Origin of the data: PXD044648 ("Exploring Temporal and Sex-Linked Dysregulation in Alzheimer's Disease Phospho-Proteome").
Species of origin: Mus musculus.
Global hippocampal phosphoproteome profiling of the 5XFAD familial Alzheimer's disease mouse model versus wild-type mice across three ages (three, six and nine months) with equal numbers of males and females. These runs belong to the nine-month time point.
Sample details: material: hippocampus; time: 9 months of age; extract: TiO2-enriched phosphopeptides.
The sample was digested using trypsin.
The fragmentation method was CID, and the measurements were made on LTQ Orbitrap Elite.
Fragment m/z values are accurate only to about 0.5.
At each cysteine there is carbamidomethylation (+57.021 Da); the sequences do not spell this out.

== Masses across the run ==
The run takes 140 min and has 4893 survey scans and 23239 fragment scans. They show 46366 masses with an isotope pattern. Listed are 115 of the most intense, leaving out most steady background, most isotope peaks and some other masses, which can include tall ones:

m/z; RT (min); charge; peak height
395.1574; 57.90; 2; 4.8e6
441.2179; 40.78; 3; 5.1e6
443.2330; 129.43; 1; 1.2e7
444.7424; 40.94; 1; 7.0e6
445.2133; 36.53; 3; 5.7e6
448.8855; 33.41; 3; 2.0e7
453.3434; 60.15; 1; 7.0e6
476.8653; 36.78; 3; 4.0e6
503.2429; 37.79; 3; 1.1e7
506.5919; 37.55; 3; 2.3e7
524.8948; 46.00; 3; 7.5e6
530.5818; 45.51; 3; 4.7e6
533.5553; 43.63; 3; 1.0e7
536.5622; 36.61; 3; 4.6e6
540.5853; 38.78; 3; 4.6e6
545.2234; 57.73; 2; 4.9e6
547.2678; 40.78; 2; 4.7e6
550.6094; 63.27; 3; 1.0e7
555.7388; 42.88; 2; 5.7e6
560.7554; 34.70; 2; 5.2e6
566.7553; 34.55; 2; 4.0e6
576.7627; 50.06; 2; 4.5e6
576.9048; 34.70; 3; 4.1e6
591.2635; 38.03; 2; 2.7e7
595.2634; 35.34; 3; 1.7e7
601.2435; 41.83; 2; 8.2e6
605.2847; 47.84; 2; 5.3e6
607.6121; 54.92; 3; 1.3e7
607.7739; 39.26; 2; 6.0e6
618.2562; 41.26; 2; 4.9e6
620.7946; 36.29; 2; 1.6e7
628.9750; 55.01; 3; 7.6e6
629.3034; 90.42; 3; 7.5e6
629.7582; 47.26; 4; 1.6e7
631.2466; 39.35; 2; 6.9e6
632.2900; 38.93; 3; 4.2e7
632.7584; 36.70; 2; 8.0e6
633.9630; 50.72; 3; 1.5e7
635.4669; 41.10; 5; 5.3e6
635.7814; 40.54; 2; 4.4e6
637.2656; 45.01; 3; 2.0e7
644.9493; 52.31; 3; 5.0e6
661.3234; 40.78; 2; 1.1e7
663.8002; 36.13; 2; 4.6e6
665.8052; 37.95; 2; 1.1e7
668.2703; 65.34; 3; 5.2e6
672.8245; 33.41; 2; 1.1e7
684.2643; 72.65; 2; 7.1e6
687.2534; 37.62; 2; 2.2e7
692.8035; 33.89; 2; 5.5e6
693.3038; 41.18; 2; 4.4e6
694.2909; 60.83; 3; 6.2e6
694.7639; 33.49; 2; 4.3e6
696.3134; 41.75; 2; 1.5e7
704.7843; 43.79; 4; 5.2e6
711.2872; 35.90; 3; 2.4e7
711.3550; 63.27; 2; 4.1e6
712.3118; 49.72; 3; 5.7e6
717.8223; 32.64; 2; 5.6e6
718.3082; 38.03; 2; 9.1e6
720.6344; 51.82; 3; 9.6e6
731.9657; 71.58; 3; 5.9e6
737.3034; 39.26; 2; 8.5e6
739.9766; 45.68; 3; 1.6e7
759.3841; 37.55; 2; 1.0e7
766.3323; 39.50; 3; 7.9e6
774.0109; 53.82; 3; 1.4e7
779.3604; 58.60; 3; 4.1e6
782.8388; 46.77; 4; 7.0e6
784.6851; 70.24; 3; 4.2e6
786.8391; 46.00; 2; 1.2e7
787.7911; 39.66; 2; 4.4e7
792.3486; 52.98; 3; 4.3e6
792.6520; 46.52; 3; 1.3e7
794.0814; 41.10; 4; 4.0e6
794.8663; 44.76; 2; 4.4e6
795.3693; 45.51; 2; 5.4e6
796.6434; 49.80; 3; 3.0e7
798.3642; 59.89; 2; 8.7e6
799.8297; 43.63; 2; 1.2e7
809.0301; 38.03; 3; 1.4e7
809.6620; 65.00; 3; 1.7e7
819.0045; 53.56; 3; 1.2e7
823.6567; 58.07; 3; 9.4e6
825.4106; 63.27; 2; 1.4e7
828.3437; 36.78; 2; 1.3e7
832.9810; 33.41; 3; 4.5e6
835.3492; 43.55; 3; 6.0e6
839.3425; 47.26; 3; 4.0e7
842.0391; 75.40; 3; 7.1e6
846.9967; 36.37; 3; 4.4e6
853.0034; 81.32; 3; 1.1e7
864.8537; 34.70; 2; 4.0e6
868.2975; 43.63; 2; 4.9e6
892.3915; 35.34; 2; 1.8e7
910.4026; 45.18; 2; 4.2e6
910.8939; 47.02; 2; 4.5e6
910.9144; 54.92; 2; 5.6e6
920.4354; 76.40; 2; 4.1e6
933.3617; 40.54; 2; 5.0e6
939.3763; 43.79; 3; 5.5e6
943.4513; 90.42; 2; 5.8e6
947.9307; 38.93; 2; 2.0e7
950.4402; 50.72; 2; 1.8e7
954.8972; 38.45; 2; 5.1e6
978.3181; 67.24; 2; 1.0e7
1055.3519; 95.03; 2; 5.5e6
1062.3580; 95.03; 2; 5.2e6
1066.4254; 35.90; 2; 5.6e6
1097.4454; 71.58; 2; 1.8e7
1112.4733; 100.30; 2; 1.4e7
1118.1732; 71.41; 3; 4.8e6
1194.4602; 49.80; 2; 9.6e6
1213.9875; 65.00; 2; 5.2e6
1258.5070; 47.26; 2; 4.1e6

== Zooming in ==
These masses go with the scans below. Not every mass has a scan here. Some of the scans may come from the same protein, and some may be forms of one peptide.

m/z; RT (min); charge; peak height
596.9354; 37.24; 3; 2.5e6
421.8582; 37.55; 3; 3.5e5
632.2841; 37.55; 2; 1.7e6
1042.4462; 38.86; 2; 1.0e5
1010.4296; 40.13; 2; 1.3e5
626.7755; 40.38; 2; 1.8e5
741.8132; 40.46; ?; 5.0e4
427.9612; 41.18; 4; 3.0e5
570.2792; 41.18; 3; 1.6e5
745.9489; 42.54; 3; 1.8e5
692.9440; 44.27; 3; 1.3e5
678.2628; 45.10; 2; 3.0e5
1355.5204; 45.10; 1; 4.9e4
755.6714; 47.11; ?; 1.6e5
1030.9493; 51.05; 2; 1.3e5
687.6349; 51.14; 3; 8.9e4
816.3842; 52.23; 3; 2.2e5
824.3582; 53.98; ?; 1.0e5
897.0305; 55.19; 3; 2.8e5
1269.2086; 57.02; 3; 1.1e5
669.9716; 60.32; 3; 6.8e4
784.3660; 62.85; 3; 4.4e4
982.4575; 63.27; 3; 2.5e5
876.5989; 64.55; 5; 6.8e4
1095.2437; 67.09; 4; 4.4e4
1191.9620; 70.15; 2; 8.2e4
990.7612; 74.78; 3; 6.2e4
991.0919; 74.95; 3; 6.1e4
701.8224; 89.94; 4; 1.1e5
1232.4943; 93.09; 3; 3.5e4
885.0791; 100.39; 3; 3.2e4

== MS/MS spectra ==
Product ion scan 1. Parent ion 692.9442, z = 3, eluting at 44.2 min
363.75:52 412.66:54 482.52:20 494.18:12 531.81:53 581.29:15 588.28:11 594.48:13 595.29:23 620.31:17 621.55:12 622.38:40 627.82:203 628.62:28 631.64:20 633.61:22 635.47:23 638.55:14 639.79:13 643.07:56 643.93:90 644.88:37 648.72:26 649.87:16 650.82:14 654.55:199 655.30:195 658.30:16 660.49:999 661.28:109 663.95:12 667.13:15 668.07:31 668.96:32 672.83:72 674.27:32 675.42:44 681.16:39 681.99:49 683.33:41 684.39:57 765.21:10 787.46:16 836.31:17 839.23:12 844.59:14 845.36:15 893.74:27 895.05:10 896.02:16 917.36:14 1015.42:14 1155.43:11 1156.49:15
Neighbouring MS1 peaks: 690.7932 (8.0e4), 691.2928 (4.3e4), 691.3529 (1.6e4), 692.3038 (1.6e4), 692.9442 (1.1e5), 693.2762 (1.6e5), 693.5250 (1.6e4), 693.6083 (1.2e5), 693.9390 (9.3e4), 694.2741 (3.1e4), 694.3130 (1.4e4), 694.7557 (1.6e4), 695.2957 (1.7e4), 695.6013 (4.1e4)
Peaks accounted for:
m/z 363.75: y7-H3PO4^2
m/z 412.66: y7^2
m/z 531.81: y9^2
m/z 595.29: y5-NH3
m/z 631.64: y11^2
m/z 660.49: precursor-H3PO4^3
m/z 684.39: b12-H3PO4^2
Sequence: YKNS[Phospho]LETVGT[Phospho]PDS[Phospho]GRGR
Probability correct: 0.90
Protein: Synaptotagmin-7 (Syt7, Q9R0N7)

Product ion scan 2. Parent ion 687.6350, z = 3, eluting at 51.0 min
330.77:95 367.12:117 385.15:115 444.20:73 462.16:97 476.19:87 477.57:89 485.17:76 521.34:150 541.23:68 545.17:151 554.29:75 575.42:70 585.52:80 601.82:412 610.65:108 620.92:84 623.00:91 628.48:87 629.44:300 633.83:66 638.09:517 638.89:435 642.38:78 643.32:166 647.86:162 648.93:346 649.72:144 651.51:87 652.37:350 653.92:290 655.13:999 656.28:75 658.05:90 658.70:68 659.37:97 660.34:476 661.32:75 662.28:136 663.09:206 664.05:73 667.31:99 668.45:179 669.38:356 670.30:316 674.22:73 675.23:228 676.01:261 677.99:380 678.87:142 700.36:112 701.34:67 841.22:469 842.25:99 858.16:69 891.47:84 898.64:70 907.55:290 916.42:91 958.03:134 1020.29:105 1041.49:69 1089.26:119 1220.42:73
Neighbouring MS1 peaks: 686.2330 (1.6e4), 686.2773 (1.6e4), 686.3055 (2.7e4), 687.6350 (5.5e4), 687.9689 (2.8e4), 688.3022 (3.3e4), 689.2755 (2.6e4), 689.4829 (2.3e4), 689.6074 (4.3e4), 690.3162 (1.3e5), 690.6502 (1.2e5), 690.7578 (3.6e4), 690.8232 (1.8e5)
Peaks accounted for:
m/z 330.77: y6^2
m/z 476.19: y4
m/z 521.34: y9^2
m/z 545.17: b10-H2O^2 or y5-H2O
m/z 554.29: b10^2
m/z 601.82: b11-H2O^2
m/z 610.65: b11^2
m/z 642.38: y6-H2O
m/z 643.32: y6-NH3
m/z 651.51: y12-H3PO4^2
m/z 652.37: b12-H3PO4^2
m/z 655.13: precursor-H3PO4^3
m/z 660.34: y6
m/z 661.32: y6 M+1
m/z 662.28: b6
m/z 700.36: y12^2
m/z 841.22: y7
m/z 842.25: y7 M+1
m/z 891.47: b8
m/z 898.64: b16-H2O^2
m/z 907.55: b16^2 or y16-H2O^2
m/z 916.42: y16^2
m/z 958.03: b17^2
m/z 1020.29: b9
m/z 1041.49: y9
m/z 1220.42: b11
Sequence: TQSESETQESLT[Phospho]PSEVTK
Probability correct: 0.95
Alternatives: TQSESETQES[Phospho]LTPSEVTK 0.05
Too few site-determining ions to place the modification firmly.
Protein: Ankyrin-2 (Ank2, Q8C8R3)

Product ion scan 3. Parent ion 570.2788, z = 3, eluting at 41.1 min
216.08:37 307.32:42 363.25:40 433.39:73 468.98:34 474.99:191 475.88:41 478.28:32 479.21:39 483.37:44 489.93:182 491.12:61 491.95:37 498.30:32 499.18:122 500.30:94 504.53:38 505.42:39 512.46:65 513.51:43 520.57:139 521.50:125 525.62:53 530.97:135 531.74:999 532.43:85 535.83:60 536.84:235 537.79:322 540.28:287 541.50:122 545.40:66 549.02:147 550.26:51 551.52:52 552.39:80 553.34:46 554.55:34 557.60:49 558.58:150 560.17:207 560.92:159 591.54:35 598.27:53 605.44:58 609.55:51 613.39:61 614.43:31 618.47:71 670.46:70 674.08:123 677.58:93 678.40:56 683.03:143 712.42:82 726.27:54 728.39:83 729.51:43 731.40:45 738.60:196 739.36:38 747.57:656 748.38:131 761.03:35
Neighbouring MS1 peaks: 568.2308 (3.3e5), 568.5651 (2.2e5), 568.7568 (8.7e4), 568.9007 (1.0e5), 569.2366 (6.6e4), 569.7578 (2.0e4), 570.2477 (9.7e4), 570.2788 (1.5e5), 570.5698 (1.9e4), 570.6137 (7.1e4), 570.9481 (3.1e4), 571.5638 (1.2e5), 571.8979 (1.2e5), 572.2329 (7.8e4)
Peaks accounted for:
m/z 216.08: b2
m/z 363.25: y3
m/z 433.39: y7^2
m/z 489.93: y8^2
m/z 549.02: b9^2
m/z 613.39: y5
m/z 614.43: y5 M+1
m/z 618.47: y10^2
m/z 674.08: b11^2 or y11-H2O^2
m/z 683.03: y11^2
m/z 728.39: y6
m/z 729.51: y6 M+1
m/z 731.40: b6
m/z 747.57: y12^2
Sequence: SKEEQELHDIHSTR
Probability correct: 0.99
Protein: Neuronal membrane glycoprotein M6-a (Gpm6a, P35802)

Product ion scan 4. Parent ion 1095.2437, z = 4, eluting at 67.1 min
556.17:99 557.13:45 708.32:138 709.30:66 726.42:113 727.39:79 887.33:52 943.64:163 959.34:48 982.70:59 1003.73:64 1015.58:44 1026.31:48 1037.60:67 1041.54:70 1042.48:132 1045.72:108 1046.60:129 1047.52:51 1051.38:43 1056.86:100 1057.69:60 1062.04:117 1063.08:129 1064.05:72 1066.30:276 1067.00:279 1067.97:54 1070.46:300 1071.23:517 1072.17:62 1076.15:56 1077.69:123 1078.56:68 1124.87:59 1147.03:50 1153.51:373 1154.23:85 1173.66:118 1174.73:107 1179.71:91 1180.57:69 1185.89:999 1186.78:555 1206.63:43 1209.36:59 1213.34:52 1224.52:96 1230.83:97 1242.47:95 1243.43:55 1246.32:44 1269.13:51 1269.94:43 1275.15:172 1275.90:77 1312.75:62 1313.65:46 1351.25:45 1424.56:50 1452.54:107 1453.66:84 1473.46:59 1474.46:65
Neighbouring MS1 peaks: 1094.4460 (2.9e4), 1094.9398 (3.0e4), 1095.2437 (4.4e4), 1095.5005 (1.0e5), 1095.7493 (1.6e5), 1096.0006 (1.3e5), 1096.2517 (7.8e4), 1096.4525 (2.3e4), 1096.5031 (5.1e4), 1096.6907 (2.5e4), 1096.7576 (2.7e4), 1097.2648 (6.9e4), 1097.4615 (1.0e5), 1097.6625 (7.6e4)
Peaks accounted for:
m/z 556.17: b5
m/z 557.13: b5 M+1
m/z 1066.30: b20-H2O^2 or y19-H3PO4^2
m/z 1071.23: precursor-H3PO4^4
m/z 1224.52: y11-H3PO4 or b23-H2O^2
m/z 1275.15: y34^3
Sequence: TPEDISTPPEGTKPCLQTPVTSERGS[Phospho]PIVQEPEEAS[Phospho]EPK
Probability correct: 0.10
Alternatives: T[Phospho]PEDISTPPEGTKPCLQTPVTSERGSPIVQEPEEAS[Phospho]EPK 0.10; TPEDIST[Phospho]PPEGTKPCLQTPVTSERGSPIVQEPEEAS[Phospho]EPK 0.10; TPEDIS[Phospho]TPPEGTKPCLQTPVTSERGSPIVQEPEEAS[Phospho]EPK 0.10
Too few site-determining ions to place the modification firmly.
Protein: Ankyrin-2 (Ank2, Q8C8R3), if the peptide is right

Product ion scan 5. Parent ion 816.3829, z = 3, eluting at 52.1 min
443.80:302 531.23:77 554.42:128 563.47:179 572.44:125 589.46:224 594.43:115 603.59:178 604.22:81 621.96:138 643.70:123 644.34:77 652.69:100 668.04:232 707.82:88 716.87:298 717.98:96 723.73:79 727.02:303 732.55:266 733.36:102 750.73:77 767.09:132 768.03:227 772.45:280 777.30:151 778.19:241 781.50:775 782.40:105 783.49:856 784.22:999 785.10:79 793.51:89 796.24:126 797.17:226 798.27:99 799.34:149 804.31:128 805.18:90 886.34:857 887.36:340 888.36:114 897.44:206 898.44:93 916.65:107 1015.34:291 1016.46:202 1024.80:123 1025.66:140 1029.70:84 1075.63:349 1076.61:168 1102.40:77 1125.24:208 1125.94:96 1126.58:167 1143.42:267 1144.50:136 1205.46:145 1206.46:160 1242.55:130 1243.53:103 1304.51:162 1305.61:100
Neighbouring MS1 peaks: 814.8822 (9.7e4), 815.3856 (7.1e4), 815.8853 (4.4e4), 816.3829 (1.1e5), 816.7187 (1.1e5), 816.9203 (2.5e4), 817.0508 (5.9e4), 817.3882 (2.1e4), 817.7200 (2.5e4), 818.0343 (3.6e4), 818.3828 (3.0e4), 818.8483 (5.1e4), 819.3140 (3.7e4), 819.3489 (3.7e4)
Peaks accounted for:
m/z 443.80: y8^2
m/z 531.23: y5
m/z 554.42: b11-H3PO4^2
m/z 594.43: b11-H2O^2
m/z 603.59: b11^2 or b12-H3PO4^2
m/z 621.96: y11^2
m/z 652.69: b12^2
m/z 668.04: b13-H3PO4^2
m/z 716.87: b13^2
m/z 727.02: y13^2
m/z 732.55: b14-H3PO4^2
m/z 781.50: b14^2
m/z 784.22: precursor-H3PO4^3
m/z 886.34: y8
m/z 887.36: y8 M+1
m/z 897.44: b9-H3PO4
m/z 898.44: b9-H3PO4 M+1
m/z 1015.34: y9
m/z 1016.46: y9 M+1
m/z 1024.80: y18^2
m/z 1075.63: y19^2
m/z 1125.24: y20^2
m/z 1143.42: y10
m/z 1144.50: y10 M+1
m/z 1205.46: b11
m/z 1242.55: y11
m/z 1243.53: y11 M+1
m/z 1304.51: b12
m/z 1305.61: b12 M+1
Sequence: TPVTSERGS[Phospho]PIVQEPEEASEPK
Probability correct: 0.85
Alternatives: TPVTS[Phospho]ERGSPIVQEPEEASEPK 0.05
Too few site-determining ions to place the modification firmly.
Protein: Ankyrin-2 (Ank2, Q8C8R3)

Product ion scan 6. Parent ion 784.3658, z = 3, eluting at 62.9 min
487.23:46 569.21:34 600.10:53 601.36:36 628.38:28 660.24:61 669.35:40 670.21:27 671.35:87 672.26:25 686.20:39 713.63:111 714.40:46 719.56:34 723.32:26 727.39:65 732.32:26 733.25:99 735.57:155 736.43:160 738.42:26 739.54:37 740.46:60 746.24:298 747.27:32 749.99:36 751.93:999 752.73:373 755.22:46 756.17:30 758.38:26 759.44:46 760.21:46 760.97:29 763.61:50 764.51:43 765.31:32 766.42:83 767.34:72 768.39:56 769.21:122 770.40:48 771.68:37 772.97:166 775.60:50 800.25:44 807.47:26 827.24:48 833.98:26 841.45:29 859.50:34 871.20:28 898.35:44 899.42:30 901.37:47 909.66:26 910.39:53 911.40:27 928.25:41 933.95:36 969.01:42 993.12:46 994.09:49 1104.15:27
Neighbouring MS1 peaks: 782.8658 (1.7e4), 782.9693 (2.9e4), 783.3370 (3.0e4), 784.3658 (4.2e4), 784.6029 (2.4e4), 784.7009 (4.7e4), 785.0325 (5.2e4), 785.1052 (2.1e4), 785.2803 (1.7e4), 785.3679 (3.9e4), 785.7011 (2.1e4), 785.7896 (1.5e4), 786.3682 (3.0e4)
Peaks accounted for:
m/z 733.25: b14^2
m/z 738.42: b7
m/z 751.93: precursor-H3PO4^3
Sequence: HEGLAETPETSPESLSFS[Phospho]PKK
Probability correct: 0.80
Alternatives: HEGLAETPETSPESLS[Phospho]FSPKK 0.05
Too few site-determining ions to place the modification firmly.
Protein: Ankyrin-2 (Ank2, Q8C8R3)

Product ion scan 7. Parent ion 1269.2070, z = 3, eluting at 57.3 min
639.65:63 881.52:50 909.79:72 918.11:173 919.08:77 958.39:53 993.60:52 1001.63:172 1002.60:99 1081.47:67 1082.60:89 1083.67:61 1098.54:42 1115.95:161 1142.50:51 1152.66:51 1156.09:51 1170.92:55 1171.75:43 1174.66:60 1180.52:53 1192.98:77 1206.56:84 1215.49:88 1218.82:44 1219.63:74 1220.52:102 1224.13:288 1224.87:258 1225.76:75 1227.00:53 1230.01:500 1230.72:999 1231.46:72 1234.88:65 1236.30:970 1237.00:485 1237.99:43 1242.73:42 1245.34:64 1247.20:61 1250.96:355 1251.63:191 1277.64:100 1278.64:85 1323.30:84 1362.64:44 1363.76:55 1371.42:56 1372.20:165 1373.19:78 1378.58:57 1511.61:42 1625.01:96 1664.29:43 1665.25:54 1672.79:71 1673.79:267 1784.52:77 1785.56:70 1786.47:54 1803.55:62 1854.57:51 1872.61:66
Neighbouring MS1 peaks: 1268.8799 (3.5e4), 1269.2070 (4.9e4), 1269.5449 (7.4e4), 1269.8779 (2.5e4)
Peaks accounted for:
m/z 881.52: y8
m/z 1081.47: y10
m/z 1115.95: y31^3
m/z 1180.52: y11
m/z 1215.49: b23-H3PO4^2
m/z 1220.52: b34^3 or y34-NH3^3
m/z 1236.30: precursor-H3PO4^3
m/z 1277.64: y12
m/z 1278.64: y12 M+1
m/z 1323.30: y26-H3PO4^2
m/z 1362.64: b25^2
m/z 1372.20: y26^2
m/z 1378.58: y13
m/z 1625.01: y30^2
Sequence: ETTQPETCDGHGCETVS[Phospho]PSN[Deamidated]SATPVSLGVQSPEHK with an M+1 precursor
Probability correct: 0.45
Alternatives: ETTQ[Deamidated]PETCDGHGCETVS[Phospho]PSNSATPVSLGVQSPEHK with an M+1 precursor 0.20; ETTQPETCDGHGCETVS[Phospho]PSNSATPVSLGVQSPEHK with an M+2 precursor 0.20
A deamidated peptide is hard to tell from a heavier isotope of the unmodified one.
Protein: Ankyrin-2 (Ank2, Q8C8R3)

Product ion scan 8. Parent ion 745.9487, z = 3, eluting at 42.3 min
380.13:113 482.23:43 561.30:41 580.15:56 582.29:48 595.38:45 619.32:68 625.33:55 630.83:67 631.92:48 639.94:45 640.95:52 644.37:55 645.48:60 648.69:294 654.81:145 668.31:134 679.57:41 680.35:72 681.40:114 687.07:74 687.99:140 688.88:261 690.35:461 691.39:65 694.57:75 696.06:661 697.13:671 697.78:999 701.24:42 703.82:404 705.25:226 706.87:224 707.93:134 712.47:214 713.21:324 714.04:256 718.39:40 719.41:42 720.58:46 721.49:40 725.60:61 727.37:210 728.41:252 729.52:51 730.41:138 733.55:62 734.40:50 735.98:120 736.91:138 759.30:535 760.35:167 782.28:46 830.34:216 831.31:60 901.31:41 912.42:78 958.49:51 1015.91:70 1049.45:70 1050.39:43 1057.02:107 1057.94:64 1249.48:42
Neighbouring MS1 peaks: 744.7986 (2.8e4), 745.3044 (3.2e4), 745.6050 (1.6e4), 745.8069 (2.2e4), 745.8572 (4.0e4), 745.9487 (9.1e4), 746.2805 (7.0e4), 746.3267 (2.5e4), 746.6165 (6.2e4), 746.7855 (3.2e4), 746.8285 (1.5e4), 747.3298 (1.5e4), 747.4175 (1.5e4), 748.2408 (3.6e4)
Peaks accounted for:
m/z 380.13: y7^2
m/z 582.29: b12^2
m/z 619.32: b14-H3PO4^2
m/z 654.81: b15-H3PO4^2
m/z 668.31: b14^2
m/z 690.35: b16-H3PO4^2
m/z 696.06: b7
m/z 703.82: b15^2
m/z 713.21: precursor-H3PO4^3
m/z 730.41: b16-H2O^2
m/z 759.30: y7
m/z 760.35: y7 M+1
m/z 830.34: y8
m/z 831.31: y8 M+1
m/z 901.31: y9
m/z 958.49: y10
Sequence: AGEAS[Phospho]AES[Phospho]TGAADGAAPEEGEAK
Probability correct: 0.40
Alternatives: AGEAS[Phospho]AEST[Phospho]GAADGAAPEEGEAK 0.40; AGEASAES[Phospho]T[Phospho]GAADGAAPEEGEAK 0.05
Too few site-determining ions to place the modification firmly.
Protein: Brain acid soluble protein 1 (Basp1, Q91XV3)

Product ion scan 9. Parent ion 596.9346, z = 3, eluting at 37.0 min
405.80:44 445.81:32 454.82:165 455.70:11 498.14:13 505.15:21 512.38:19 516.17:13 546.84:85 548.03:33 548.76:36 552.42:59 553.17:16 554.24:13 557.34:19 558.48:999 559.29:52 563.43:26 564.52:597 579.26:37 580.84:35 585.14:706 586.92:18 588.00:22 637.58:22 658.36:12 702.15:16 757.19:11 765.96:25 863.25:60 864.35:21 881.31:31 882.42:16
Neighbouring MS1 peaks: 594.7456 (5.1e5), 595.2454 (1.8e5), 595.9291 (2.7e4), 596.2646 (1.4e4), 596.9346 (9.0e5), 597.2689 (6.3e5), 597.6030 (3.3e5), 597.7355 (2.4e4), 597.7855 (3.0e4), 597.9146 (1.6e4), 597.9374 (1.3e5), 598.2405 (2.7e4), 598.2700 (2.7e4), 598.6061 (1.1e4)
Peaks accounted for:
m/z 405.80: y7-H3PO4^2
m/z 454.82: y7^2
m/z 564.52: precursor-H3PO4^3
m/z 580.84: y9^2
m/z 637.58: y10^2
m/z 765.96: y12^2
m/z 881.31: b7
m/z 882.42: b7 M+1
Sequence: EEQELHDIHSTRS[Phospho]K
Probability correct: 0.55
Alternatives: EEQELHDIHS[Phospho]TRSK 0.25; EEQELHDIHST[Phospho]RSK 0.20
Too few site-determining ions to place the modification firmly.
Protein: Neuronal membrane glycoprotein M6-a (Gpm6a, P35802)

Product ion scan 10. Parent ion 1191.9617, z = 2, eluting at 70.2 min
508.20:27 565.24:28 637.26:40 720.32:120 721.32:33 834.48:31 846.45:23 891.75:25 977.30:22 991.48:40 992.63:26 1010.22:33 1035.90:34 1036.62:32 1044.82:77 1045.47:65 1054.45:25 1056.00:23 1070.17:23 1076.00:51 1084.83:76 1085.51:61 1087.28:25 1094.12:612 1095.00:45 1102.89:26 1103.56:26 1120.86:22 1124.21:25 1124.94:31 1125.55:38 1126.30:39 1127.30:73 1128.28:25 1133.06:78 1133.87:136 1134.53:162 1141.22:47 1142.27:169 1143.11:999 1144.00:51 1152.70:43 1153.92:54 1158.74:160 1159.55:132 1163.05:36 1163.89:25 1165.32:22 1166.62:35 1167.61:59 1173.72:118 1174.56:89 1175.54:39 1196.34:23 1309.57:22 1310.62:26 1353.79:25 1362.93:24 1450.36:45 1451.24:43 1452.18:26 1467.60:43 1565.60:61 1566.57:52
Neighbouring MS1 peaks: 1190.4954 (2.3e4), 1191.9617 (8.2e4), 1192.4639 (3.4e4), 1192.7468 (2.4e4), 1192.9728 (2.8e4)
Peaks accounted for:
m/z 720.32: b7-H3PO4
m/z 721.32: b7-H3PO4 M+1
m/z 1143.11: precursor-H3PO4^2
m/z 1158.74: y10
m/z 1159.55: y10 M+1
Sequence: HEGLAET[Phospho]PET[Phospho]S[Phospho]PESLSFSPK
Probability correct: 0.25
Alternatives: HEGLAET[Phospho]PETSPES[Phospho]LSFS[Phospho]PK 0.15; HEGLAET[Phospho]PETSPESLS[Phospho]FS[Phospho]PK 0.15
Too few site-determining ions to place the modification firmly.
Protein: Ankyrin-2 (Ank2, Q8C8R3), if the peptide is right

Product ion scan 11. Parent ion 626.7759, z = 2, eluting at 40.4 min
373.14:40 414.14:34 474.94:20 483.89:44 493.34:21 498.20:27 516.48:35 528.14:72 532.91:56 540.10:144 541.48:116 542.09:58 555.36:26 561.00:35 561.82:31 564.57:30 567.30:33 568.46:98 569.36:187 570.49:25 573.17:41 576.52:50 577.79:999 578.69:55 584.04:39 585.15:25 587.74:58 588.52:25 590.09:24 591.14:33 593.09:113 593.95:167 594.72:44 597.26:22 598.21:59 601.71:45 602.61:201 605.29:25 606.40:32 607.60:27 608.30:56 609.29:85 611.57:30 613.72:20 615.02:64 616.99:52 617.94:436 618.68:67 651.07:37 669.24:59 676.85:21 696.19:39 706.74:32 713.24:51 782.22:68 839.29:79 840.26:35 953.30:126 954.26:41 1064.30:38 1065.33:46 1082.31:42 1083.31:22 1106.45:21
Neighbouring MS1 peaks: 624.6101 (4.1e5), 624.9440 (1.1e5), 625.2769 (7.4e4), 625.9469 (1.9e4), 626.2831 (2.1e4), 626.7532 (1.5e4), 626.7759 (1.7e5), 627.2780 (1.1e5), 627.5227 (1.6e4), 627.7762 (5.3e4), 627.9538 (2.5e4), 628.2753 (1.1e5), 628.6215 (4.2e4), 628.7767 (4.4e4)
Peaks accounted for:
m/z 373.14: y3
m/z 414.14: b4
m/z 540.10: y4
m/z 541.48: y9^2
m/z 577.79: precursor-H3PO4^2
m/z 617.94: precursor-H2O^2
m/z 669.24: y5
m/z 696.19: b7-NH3
m/z 713.24: b7
m/z 839.29: y7
m/z 840.26: y7 M+1
m/z 953.30: y8
m/z 954.26: y8 M+1
m/z 1064.30: y9-H2O
m/z 1065.33: y9-NH3
m/z 1082.31: y9
m/z 1083.31: y9 M+1
m/z 1106.45: b10
Sequence: VAENGLES[Phospho]PEK
Probability correct: 0.99
Protein: Serine/threonine-protein kinase LMTK3 (Lmtk3, Q5XJV6)

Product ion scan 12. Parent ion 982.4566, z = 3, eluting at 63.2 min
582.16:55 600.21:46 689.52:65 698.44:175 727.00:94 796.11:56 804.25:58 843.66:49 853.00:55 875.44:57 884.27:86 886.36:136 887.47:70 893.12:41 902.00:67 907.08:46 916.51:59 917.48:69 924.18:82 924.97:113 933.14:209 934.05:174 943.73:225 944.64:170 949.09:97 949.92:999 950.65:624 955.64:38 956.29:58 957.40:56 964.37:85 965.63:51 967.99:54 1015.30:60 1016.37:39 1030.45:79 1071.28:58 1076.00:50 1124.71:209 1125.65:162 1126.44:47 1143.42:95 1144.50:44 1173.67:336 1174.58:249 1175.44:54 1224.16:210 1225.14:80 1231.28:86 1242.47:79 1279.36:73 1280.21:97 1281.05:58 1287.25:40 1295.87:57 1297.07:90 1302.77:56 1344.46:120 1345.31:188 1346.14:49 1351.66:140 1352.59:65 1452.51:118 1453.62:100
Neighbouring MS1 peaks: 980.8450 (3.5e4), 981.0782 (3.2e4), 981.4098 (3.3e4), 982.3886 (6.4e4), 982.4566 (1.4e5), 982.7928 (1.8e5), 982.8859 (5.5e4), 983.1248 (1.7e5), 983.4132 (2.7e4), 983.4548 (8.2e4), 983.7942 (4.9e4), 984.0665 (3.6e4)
Compared with scan 5, this peptide measures about 498.22 Da heavier. The peaks in common include scan 5's y8, y9, y10, y11 and y13^2. Shifted by that mass, divided by the ion's charge: scan 5's b12^2 to 902.00 (b16^2 here).
Peaks accounted for:
m/z 582.16: b5-H2O
m/z 600.21: b5
m/z 698.44: b13-H3PO4^2
m/z 727.00: y13^2
m/z 886.36: y8
m/z 887.47: y8 M+1
m/z 902.00: b16^2
m/z 949.92: precursor-H3PO4^3
m/z 1015.30: y9
m/z 1016.37: y9 M+1
m/z 1124.71: y21-H3PO4^2 or y20^2
m/z 1143.42: y10
m/z 1144.50: y10 M+1
m/z 1173.67: y21^2
m/z 1224.16: y22^2
m/z 1242.47: y11
m/z 1287.25: b23^2
m/z 1295.87: y24-H3PO4^2
m/z 1302.77: b24-H3PO4^2
m/z 1344.46: y24^2
m/z 1351.66: b24^2
m/z 1452.51: y13
m/z 1453.62: y13 M+1
Sequence: PCLQTPVTSERGS[Phospho]PIVQEPEEASEPK
Probability correct: 0.80
Alternatives: PCLQTPVTS[Phospho]ERGSPIVQEPEEASEPK 0.10; PCLQTPVT[Phospho]SERGSPIVQEPEEASEPK 0.10
Too few site-determining ions to place the modification firmly.
Protein: Ankyrin-2 (Ank2, Q8C8R3)

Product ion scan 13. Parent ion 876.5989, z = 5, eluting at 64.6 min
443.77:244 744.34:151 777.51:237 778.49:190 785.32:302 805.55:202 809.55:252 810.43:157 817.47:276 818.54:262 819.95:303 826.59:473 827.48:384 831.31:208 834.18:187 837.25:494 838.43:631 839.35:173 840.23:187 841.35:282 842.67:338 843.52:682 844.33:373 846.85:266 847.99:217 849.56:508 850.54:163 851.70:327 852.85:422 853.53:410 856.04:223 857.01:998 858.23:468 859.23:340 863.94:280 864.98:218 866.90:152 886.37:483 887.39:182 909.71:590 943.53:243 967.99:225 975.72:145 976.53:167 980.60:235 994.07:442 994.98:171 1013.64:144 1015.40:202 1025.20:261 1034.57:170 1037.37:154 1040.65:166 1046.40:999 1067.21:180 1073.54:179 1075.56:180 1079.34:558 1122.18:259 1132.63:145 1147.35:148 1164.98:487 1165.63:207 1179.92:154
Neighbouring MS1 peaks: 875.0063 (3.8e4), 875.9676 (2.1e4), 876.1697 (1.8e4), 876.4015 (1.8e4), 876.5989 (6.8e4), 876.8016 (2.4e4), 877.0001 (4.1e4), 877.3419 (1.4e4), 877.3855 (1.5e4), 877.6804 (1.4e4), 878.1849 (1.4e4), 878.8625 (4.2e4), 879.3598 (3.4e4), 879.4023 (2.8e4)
Peaks accounted for:
m/z 443.77: y8^2
m/z 744.34: b7
m/z 841.35: b8
m/z 857.01: precursor-H3PO4^5
m/z 886.37: y8
m/z 887.39: y8 M+1
m/z 967.99: b18-H3PO4^2
m/z 1015.40: y9
m/z 1025.20: y18^2
m/z 1046.40: b28^3
m/z 1075.56: y19^2
m/z 1079.34: b29^3
m/z 1165.63: b21^2
Sequence: TPEDISTPPEGTKPCLQT[Phospho]PVTSERGS[Phospho]PIVQEPEEASEPK with an M+1 precursor
Probability correct: 0.20
Alternatives: TPEDISTPPEGT[Phospho]KPCLQTPVTSERGS[Phospho]PIVQEPEEASEPK with an M+1 precursor 0.10; T[Phospho]PEDISTPPEGTKPCLQTPVTSERGS[Phospho]PIVQEPEEASEPK with an M+1 precursor 0.10; TPEDIST[Phospho]PPEGTKPCLQTPVTSERGS[Phospho]PIVQEPEEASEPK with an M+1 precursor 0.05
Too few site-determining ions to place the modification firmly.
Protein: Ankyrin-2 (Ank2, Q8C8R3), if the peptide is right

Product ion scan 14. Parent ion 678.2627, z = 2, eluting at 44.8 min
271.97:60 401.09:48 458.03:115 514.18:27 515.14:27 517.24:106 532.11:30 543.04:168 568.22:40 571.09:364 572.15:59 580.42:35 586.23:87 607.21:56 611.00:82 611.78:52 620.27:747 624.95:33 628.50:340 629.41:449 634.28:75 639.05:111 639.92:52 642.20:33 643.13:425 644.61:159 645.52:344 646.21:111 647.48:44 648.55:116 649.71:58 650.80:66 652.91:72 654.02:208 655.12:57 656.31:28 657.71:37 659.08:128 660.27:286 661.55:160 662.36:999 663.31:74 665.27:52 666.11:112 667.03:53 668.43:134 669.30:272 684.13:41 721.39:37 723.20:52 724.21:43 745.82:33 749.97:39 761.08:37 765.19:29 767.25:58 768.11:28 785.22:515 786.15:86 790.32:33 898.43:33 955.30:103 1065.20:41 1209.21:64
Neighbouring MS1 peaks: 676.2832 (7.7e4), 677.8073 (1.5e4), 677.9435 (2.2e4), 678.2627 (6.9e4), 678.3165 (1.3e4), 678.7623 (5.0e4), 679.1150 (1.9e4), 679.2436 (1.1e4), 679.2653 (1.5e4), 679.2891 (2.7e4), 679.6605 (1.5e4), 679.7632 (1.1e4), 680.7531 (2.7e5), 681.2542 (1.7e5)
Peaks accounted for:
m/z 271.97: b2
m/z 401.09: b3
m/z 458.03: b4
m/z 517.24: y5
m/z 543.04: a5 or y10^2
m/z 571.09: b5
m/z 572.15: b5 M+1
m/z 586.23: y6-H3PO4
m/z 629.41: precursor-H3PO4^2
m/z 666.11: y6-H2O
m/z 667.03: y6-H2O M+1
m/z 669.30: precursor-H2O^2
m/z 684.13: y6
m/z 767.25: y7-H2O
m/z 785.22: y7
m/z 786.15: y7 M+1
m/z 898.43: y8
m/z 955.30: y9
m/z 1065.20: b9
m/z 1209.21: b11
Sequence: [Gln->pyro-Glu]-QCEGITS[Phospho]PEGSK
Probability correct: 0.99
Protein: Protein phosphatase methylesterase 1 (Ppme1, Q8BVQ5)

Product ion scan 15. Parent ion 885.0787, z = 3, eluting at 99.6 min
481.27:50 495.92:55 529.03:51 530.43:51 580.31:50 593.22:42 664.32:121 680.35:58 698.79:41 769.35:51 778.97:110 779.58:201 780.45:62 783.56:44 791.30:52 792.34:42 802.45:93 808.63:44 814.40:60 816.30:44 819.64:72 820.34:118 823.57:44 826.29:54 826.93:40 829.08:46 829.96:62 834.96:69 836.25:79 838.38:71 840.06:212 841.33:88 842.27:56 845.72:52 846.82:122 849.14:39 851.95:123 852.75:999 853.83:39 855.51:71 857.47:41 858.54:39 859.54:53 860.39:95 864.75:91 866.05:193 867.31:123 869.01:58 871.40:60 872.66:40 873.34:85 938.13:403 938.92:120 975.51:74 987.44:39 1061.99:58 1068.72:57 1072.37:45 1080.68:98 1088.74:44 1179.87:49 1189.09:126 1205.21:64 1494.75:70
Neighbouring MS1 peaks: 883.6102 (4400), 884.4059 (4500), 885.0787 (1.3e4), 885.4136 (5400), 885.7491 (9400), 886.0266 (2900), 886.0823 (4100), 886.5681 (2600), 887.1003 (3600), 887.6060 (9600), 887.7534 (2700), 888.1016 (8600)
Peaks accounted for:
m/z 593.22: y5
m/z 664.32: y11^2 or b12^2
m/z 680.35: b6
m/z 779.58: b7
m/z 780.45: b7 M+1
m/z 783.56: y13^2
m/z 840.06: y14^2
m/z 852.75: precursor-H3PO4^3
m/z 859.54: b8-NH3
m/z 871.40: y7-H2O
m/z 938.13: y16^2
m/z 975.51: b9
m/z 987.44: y17^2
m/z 1080.68: b19^2
m/z 1088.74: b10
m/z 1205.21: b22-H3PO4^2
m/z 1494.75: y12
Sequence: SHLVNEVPVLAS[Phospho]PDLLS[Phospho]EVSEMK
Probability correct: 0.75
Alternatives: SHLVNEVPVLAS[Phospho]PDLLSEVS[Phospho]EMK 0.25
Too few site-determining ions to place the modification firmly.
Protein: Ankyrin-2 (Ank2, Q8C8R3)

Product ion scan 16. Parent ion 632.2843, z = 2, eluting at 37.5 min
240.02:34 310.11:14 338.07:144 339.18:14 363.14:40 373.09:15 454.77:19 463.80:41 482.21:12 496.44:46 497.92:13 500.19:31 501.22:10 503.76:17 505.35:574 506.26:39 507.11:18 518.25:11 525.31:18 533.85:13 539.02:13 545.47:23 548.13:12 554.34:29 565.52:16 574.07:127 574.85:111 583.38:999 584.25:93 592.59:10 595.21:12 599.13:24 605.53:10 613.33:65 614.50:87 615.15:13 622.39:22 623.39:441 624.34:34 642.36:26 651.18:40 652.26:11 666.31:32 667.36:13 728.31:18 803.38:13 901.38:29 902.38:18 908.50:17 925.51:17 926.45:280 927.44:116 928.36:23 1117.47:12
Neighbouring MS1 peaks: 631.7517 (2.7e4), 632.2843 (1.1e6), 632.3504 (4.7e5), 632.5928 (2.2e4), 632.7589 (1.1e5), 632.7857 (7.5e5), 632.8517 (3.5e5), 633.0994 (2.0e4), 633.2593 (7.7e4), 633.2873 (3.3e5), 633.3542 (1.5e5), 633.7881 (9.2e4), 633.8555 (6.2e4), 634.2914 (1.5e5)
Peaks accounted for:
m/z 240.02: b3-H3PO4
m/z 338.07: b3
m/z 363.14: y3
m/z 463.80: y8^2
m/z 500.19: y4
m/z 501.22: y4 M+1
m/z 505.35: y9-H3PO4^2
m/z 554.34: y9^2
m/z 583.38: precursor-H3PO4^2
m/z 613.33: y5
m/z 623.39: precursor-H2O^2
m/z 651.18: b6
m/z 652.26: b6 M+1
m/z 666.31: b7-H3PO4
m/z 667.36: b7-H3PO4 M+1
m/z 803.38: b8-H3PO4
m/z 901.38: b8
m/z 902.38: b8 M+1
m/z 926.45: y8
m/z 927.44: y8 M+1
Sequence: VGT[Phospho]PTDIHSEK
Probability correct: 0.99
Protein: Ankyrin-2 (Ank2, Q8C8R3)

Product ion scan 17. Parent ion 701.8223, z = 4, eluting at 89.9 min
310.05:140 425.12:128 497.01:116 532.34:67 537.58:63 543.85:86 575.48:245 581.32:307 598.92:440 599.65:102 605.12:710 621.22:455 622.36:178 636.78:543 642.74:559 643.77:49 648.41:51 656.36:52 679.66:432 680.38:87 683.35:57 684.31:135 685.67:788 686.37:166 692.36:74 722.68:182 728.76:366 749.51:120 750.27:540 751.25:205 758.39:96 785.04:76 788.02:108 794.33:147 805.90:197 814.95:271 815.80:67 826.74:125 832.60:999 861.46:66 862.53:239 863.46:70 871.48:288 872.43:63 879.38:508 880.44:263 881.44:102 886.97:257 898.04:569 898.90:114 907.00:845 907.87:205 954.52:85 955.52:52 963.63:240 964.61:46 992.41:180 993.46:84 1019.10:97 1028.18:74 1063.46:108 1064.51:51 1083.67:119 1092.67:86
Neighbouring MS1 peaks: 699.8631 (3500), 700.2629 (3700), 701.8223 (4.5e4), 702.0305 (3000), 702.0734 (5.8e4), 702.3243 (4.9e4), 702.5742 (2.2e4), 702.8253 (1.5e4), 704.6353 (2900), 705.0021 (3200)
Peaks accounted for:
m/z 310.05: y2
m/z 425.12: y3
m/z 532.34: y9^2
m/z 581.32: b15^3
m/z 605.12: b16^3
m/z 621.22: y5
m/z 622.36: y5 M+1
m/z 642.74: b17^3
m/z 685.67: b18^3
m/z 728.76: b19^3
m/z 750.27: y6
m/z 751.25: y6 M+1
m/z 758.39: b13^2
m/z 788.02: y14^2
m/z 805.90: b14-H2O^2
m/z 814.95: b14^2
m/z 832.60: b22^3
m/z 861.46: y7-H2O
m/z 871.48: b15^2
m/z 879.38: y7
m/z 880.44: y7 M+1
m/z 898.04: b16-H2O^2
m/z 907.00: b16^2
m/z 954.52: b17-H2O^2
m/z 963.63: b17^2
m/z 992.41: y8
m/z 993.46: y8 M+1
m/z 1019.10: b18-H2O^2
m/z 1028.18: b18^2
m/z 1063.46: y9
m/z 1092.67: b19^2
Sequence: EHS[Phospho]NEHVTESVADLLALEEPVDYK
Probability correct: 0.50
Alternatives: EHSNEHVTES[Phospho]VADLLALEEPVDYK 0.30; EHSNEHVT[Phospho]ESVADLLALEEPVDYK 0.20
Too few site-determining ions to place the modification firmly.
Protein: Sodium-dependent neutral amino acid transporter SLC6A17 (Slc6a17, Q8BJI1)

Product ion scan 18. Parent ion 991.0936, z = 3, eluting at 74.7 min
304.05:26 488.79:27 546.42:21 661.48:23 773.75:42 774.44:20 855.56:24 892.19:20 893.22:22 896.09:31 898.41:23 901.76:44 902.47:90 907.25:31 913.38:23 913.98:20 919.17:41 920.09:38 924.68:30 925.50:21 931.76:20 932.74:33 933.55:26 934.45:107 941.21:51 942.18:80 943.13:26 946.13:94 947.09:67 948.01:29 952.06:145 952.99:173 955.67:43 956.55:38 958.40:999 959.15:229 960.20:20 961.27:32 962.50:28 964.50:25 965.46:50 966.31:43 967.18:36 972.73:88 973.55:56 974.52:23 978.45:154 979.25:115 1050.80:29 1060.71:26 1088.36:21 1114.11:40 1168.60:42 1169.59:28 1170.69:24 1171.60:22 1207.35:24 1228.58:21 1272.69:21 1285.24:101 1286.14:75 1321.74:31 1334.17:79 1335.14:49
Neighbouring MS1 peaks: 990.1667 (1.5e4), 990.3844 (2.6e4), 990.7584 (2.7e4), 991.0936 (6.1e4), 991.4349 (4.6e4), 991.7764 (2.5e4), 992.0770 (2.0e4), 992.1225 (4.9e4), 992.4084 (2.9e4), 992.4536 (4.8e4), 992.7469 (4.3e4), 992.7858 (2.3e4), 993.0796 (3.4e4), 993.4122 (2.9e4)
Peaks accounted for:
m/z 304.05: y2
m/z 902.47: y7-NH3
m/z 934.45: y25-H3PO4^3
m/z 942.18: y24-H2O^3
m/z 958.40: precursor-H3PO4^3
m/z 964.50: y16-H3PO4^2
m/z 1272.69: y22-H3PO4^2
m/z 1285.24: b24-H3PO4^2
m/z 1321.74: y22^2
m/z 1334.17: b24^2
Sequence: AGSISTLDSLDFARYS[Phospho]DDGNRETDER with an M+1 precursor
Probability correct: 0.75
Protein: RAB11-binding protein RELCH (Relch, Q148V7), if the peptide is right

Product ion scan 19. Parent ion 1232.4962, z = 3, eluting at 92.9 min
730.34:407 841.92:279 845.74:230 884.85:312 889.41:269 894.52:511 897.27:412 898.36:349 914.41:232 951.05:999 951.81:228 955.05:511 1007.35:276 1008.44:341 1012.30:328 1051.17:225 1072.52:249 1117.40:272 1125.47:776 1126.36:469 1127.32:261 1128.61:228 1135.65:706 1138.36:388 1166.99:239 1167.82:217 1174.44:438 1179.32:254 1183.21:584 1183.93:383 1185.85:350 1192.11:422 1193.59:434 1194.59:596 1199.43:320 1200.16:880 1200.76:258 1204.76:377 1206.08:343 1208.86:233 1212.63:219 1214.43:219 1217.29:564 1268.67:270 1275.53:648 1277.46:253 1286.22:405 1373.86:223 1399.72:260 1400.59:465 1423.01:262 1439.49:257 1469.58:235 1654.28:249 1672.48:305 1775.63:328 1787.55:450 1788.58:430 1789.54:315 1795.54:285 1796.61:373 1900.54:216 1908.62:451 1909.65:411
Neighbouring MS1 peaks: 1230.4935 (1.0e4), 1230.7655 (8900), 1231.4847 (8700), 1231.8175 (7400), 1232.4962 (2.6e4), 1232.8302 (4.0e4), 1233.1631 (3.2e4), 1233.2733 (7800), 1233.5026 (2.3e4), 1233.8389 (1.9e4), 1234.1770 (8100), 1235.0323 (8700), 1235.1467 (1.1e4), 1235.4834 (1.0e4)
Peaks accounted for:
m/z 730.34: y6
m/z 841.92: b13^2
m/z 894.52: y15^2
m/z 897.27: y7
m/z 914.41: y8-H3PO4
m/z 951.05: y16^2
m/z 955.05: b15^2
m/z 1007.35: y17^2
m/z 1012.30: y8
m/z 1125.47: y9
m/z 1126.36: y9 M+1
m/z 1179.32: b9-H2O
m/z 1185.85: y20^2
m/z 1200.16: precursor-H3PO4^3
m/z 1277.46: b21-NH3^2 or b21-H2O^2
m/z 1286.22: b21^2
m/z 1373.86: y24-H3PO4^2
m/z 1423.01: y24^2
m/z 1439.49: b11
m/z 1654.28: b27^2
m/z 1672.48: y14
m/z 1775.63: b29^2
m/z 1787.55: y15
m/z 1788.58: y15 M+1
m/z 1795.54: b14
m/z 1796.61: b14 M+1
m/z 1900.54: y16
m/z 1908.62: b15
m/z 1909.65: b15 M+1
Sequence: EHFCDYTEDELNEILN[Deamidated]GM[Oxidation]DEVLDS[Phospho]PEDLEK
Probability correct: 0.90
Protein: Ankyrin-2 (Ank2, Q8C8R3)

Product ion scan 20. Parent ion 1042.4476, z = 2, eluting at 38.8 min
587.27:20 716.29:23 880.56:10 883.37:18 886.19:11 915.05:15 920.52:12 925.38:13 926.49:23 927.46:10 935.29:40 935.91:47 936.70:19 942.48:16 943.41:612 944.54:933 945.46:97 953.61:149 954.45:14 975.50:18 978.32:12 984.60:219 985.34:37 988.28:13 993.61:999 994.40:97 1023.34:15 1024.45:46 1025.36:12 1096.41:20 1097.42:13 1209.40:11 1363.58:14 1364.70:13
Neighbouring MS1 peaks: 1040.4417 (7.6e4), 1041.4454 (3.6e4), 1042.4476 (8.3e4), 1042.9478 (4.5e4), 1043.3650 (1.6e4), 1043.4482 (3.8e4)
Peaks accounted for:
m/z 935.29: y14^2
m/z 953.61: a8
m/z 993.61: precursor-H3PO4^2
Sequence: SKEEQELHDIHS[Phospho]T[Phospho]RSK
Probability correct: 0.35
Alternatives: SKEEQELHDIHS[Phospho]TRS[Phospho]K 0.30; S[Phospho]KEEQELHDIHSTRS[Phospho]K 0.10; SKEEQELHDIHST[Phospho]RS[Phospho]K 0.10
Too few site-determining ions to place the modification firmly.
Protein: Neuronal membrane glycoprotein M6-a (Gpm6a, P35802)

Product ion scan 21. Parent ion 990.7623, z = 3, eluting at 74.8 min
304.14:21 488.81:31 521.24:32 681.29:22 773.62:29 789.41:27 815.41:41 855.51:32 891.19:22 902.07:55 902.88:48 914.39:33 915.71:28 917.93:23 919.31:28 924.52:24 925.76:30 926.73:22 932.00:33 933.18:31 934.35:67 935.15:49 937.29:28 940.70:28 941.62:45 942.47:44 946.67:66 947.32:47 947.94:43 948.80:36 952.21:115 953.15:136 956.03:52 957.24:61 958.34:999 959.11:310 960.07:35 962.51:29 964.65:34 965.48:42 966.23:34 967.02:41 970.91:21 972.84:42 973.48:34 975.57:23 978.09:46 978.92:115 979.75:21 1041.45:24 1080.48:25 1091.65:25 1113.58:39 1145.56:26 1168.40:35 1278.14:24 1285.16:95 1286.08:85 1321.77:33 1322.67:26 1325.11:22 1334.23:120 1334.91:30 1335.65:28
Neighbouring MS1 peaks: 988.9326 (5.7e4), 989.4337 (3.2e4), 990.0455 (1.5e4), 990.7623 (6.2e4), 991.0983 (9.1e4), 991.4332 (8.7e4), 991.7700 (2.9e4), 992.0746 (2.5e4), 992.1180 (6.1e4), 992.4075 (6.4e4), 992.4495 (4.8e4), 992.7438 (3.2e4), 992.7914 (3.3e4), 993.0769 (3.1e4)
Peaks accounted for:
m/z 304.14: y2
m/z 958.34: precursor-H3PO4^3
m/z 973.48: y16^2
m/z 1113.58: y18^2
m/z 1278.14: y21^2
m/z 1285.16: b24-H3PO4^2
m/z 1321.77: y22^2
m/z 1334.23: b24^2
Sequence: AGSISTLDS[Phospho]LDFARYSDDGNRETDER
Probability correct: 0.35
Alternatives: AGSISTLDSLDFARYS[Phospho]DDGNRETDER 0.25; AGSIST[Phospho]LDSLDFARYSDDGNRETDER 0.10; AGSIS[Phospho]TLDSLDFARYSDDGNRETDER 0.10
Too few site-determining ions to place the modification firmly.
Protein: RAB11-binding protein RELCH (Relch, Q148V7), if the peptide is right

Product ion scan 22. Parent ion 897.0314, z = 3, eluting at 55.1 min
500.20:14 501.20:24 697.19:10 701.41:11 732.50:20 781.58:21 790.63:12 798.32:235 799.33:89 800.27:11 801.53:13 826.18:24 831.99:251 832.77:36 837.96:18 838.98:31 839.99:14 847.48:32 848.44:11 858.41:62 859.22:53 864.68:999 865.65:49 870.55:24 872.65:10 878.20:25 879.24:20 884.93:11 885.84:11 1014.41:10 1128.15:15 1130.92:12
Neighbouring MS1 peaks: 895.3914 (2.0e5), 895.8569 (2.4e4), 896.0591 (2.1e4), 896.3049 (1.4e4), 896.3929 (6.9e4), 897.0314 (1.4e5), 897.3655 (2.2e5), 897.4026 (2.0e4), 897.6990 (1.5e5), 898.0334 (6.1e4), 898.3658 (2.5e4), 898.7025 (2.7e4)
Peaks accounted for:
m/z 781.58: y14^2
m/z 831.99: b16-H3PO4^2
m/z 847.48: y16-H3PO4^2
m/z 864.68: precursor-H3PO4^3
Sequence: TGES[Phospho]ARSEDDAAS[Phospho]GEHDIQIEGVR
Probability correct: 0.35
Alternatives: T[Phospho]GESARSEDDAAS[Phospho]GEHDIQIEGVR 0.25; TGESARS[Phospho]EDDAAS[Phospho]GEHDIQIEGVR 0.25
Too few site-determining ions to place the modification firmly.
Protein: Synaptic vesicle 2-related protein (Svop, Q8BFT9)

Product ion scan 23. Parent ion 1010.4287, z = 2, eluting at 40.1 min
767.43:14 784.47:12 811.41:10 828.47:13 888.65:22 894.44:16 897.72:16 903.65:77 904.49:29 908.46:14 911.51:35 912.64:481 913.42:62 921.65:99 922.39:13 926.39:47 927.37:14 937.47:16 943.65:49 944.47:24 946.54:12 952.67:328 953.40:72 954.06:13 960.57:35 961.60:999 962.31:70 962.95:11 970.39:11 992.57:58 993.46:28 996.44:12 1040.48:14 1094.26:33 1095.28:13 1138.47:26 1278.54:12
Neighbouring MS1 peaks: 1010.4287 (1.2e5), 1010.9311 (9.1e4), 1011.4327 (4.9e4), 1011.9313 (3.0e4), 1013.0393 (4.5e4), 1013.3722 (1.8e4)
Peaks accounted for:
m/z 784.47: b8-H3PO4
m/z 888.65: b17-H3PO4^2
m/z 926.39: y8
m/z 927.37: y8 M+1
m/z 953.40: y17^2
m/z 961.60: precursor-H3PO4^2
m/z 962.31: b9-NH3
m/z 996.44: b10-H3PO4
m/z 1040.48: y10-H3PO4
m/z 1094.26: b10
m/z 1095.28: b10 M+1
m/z 1138.47: y10
m/z 1278.54: y12-H3PO4
Sequence: NSLETVGT[Phospho]PDS[Phospho]GRGRGEK
Probability correct: 0.40
Alternatives: NS[Phospho]LETVGTPDS[Phospho]GRGRGEK 0.35; NSLET[Phospho]VGTPDS[Phospho]GRGRGEK 0.10
Too few site-determining ions to place the modification firmly.
Protein: Synaptotagmin-7 (Syt7, Q9R0N7)

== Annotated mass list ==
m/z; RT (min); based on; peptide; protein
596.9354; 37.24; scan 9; EEQELHDIHSTRS[Phospho]K (site uncertain); Gpm6a
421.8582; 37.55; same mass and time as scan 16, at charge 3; VGT[Phospho]PTDIHSEK; Ank2
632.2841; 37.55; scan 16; VGT[Phospho]PTDIHSEK; Ank2
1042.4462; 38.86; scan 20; SKEEQELHDIHS[Phospho]T[Phospho]RSK (site uncertain); Gpm6a
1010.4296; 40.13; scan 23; NSLETVGT[Phospho]PDS[Phospho]GRGRGEK (site uncertain); Syt7
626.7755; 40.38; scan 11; VAENGLES[Phospho]PEK; Lmtk3
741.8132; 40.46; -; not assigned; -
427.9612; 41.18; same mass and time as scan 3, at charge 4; SKEEQELHDIHSTR; Gpm6a
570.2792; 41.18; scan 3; SKEEQELHDIHSTR; Gpm6a
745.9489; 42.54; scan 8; AGEAS[Phospho]AES[Phospho]TGAADGAAPEEGEAK (site uncertain); Basp1
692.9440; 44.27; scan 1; YKNS[Phospho]LETVGT[Phospho]PDS[Phospho]GRGR; Syt7
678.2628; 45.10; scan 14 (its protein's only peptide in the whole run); [Gln->pyro-Glu]-QCEGITS[Phospho]PEGSK; Ppme1 (rests on one peptide)
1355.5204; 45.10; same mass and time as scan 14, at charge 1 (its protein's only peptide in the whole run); [Gln->pyro-Glu]-QCEGITS[Phospho]PEGSK; Ppme1 (rests on one peptide)
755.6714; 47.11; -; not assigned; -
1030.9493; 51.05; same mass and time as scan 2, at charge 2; TQSESETQESLT[Phospho]PSEVTK (site uncertain); Ank2
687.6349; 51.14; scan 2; TQSESETQESLT[Phospho]PSEVTK (site uncertain); Ank2
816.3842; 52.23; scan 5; TPVTSERGS[Phospho]PIVQEPEEASEPK (site uncertain); Ank2
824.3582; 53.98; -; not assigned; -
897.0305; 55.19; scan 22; TGES[Phospho]ARSEDDAAS[Phospho]GEHDIQIEGVR (site uncertain); Svop
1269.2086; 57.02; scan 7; ETTQPETCDGHGCETVS[Phospho]PSN[Deamidated]SATPVSLGVQSPEHK with an M+1 precursor (uncertain); Ank2
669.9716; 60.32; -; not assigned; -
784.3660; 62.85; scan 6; HEGLAETPETSPESLSFS[Phospho]PKK (site uncertain); Ank2
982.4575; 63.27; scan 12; PCLQTPVTSERGS[Phospho]PIVQEPEEASEPK (site uncertain); Ank2
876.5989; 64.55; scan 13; TPEDISTPPEGTKPCLQT[Phospho]PVTSERGS[Phospho]PIVQEPEEASEPK with an M+1 precursor (only a guess); Ank2, if the peptide is right
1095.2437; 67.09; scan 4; TPEDISTPPEGTKPCLQTPVTSERGS[Phospho]PIVQEPEEAS[Phospho]EPK (only a guess); Ank2, if the peptide is right
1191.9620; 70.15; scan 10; HEGLAET[Phospho]PET[Phospho]S[Phospho]PESLSFSPK (only a guess); Ank2, if the peptide is right
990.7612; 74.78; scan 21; AGSISTLDS[Phospho]LDFARYSDDGNRETDER (only a guess); Relch, if the peptide is right
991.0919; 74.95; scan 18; AGSISTLDSLDFARYS[Phospho]DDGNRETDER with an M+1 precursor (uncertain); Relch, if the peptide is right
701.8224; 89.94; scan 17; EHS[Phospho]NEHVTESVADLLALEEPVDYK (site uncertain); Slc6a17
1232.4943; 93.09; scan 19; EHFCDYTEDELNEILN[Deamidated]GM[Oxidation]DEVLDS[Phospho]PEDLEK; Ank2
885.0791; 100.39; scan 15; SHLVNEVPVLAS[Phospho]PDLLS[Phospho]EVSEMK (site uncertain); Ank2

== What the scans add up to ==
- Scans 1 and 23: 2 peptides of Synaptotagmin-7 (Syt7, Q9R0N7). These scans cover residues 49-68 of its 403 residues.
- Scans 2, 5, 6, 7, 12, 15, 16 and 19: 8 peptides of Ankyrin-2 (Ank2, Q8C8R3). These scans cover residues 1074-1103, 1456-1478, 2196-2216, 2230-2240, 2322-2339, 2725-2759 and 3752-3777 of its 3898 residues. Scans 4, 10 and 13 may belong here too.
- Scans 3, 9 and 20: 3 peptides of Neuronal membrane glycoprotein M6-a (Gpm6a, P35802). These scans cover residues 256-271 of its 278 residues.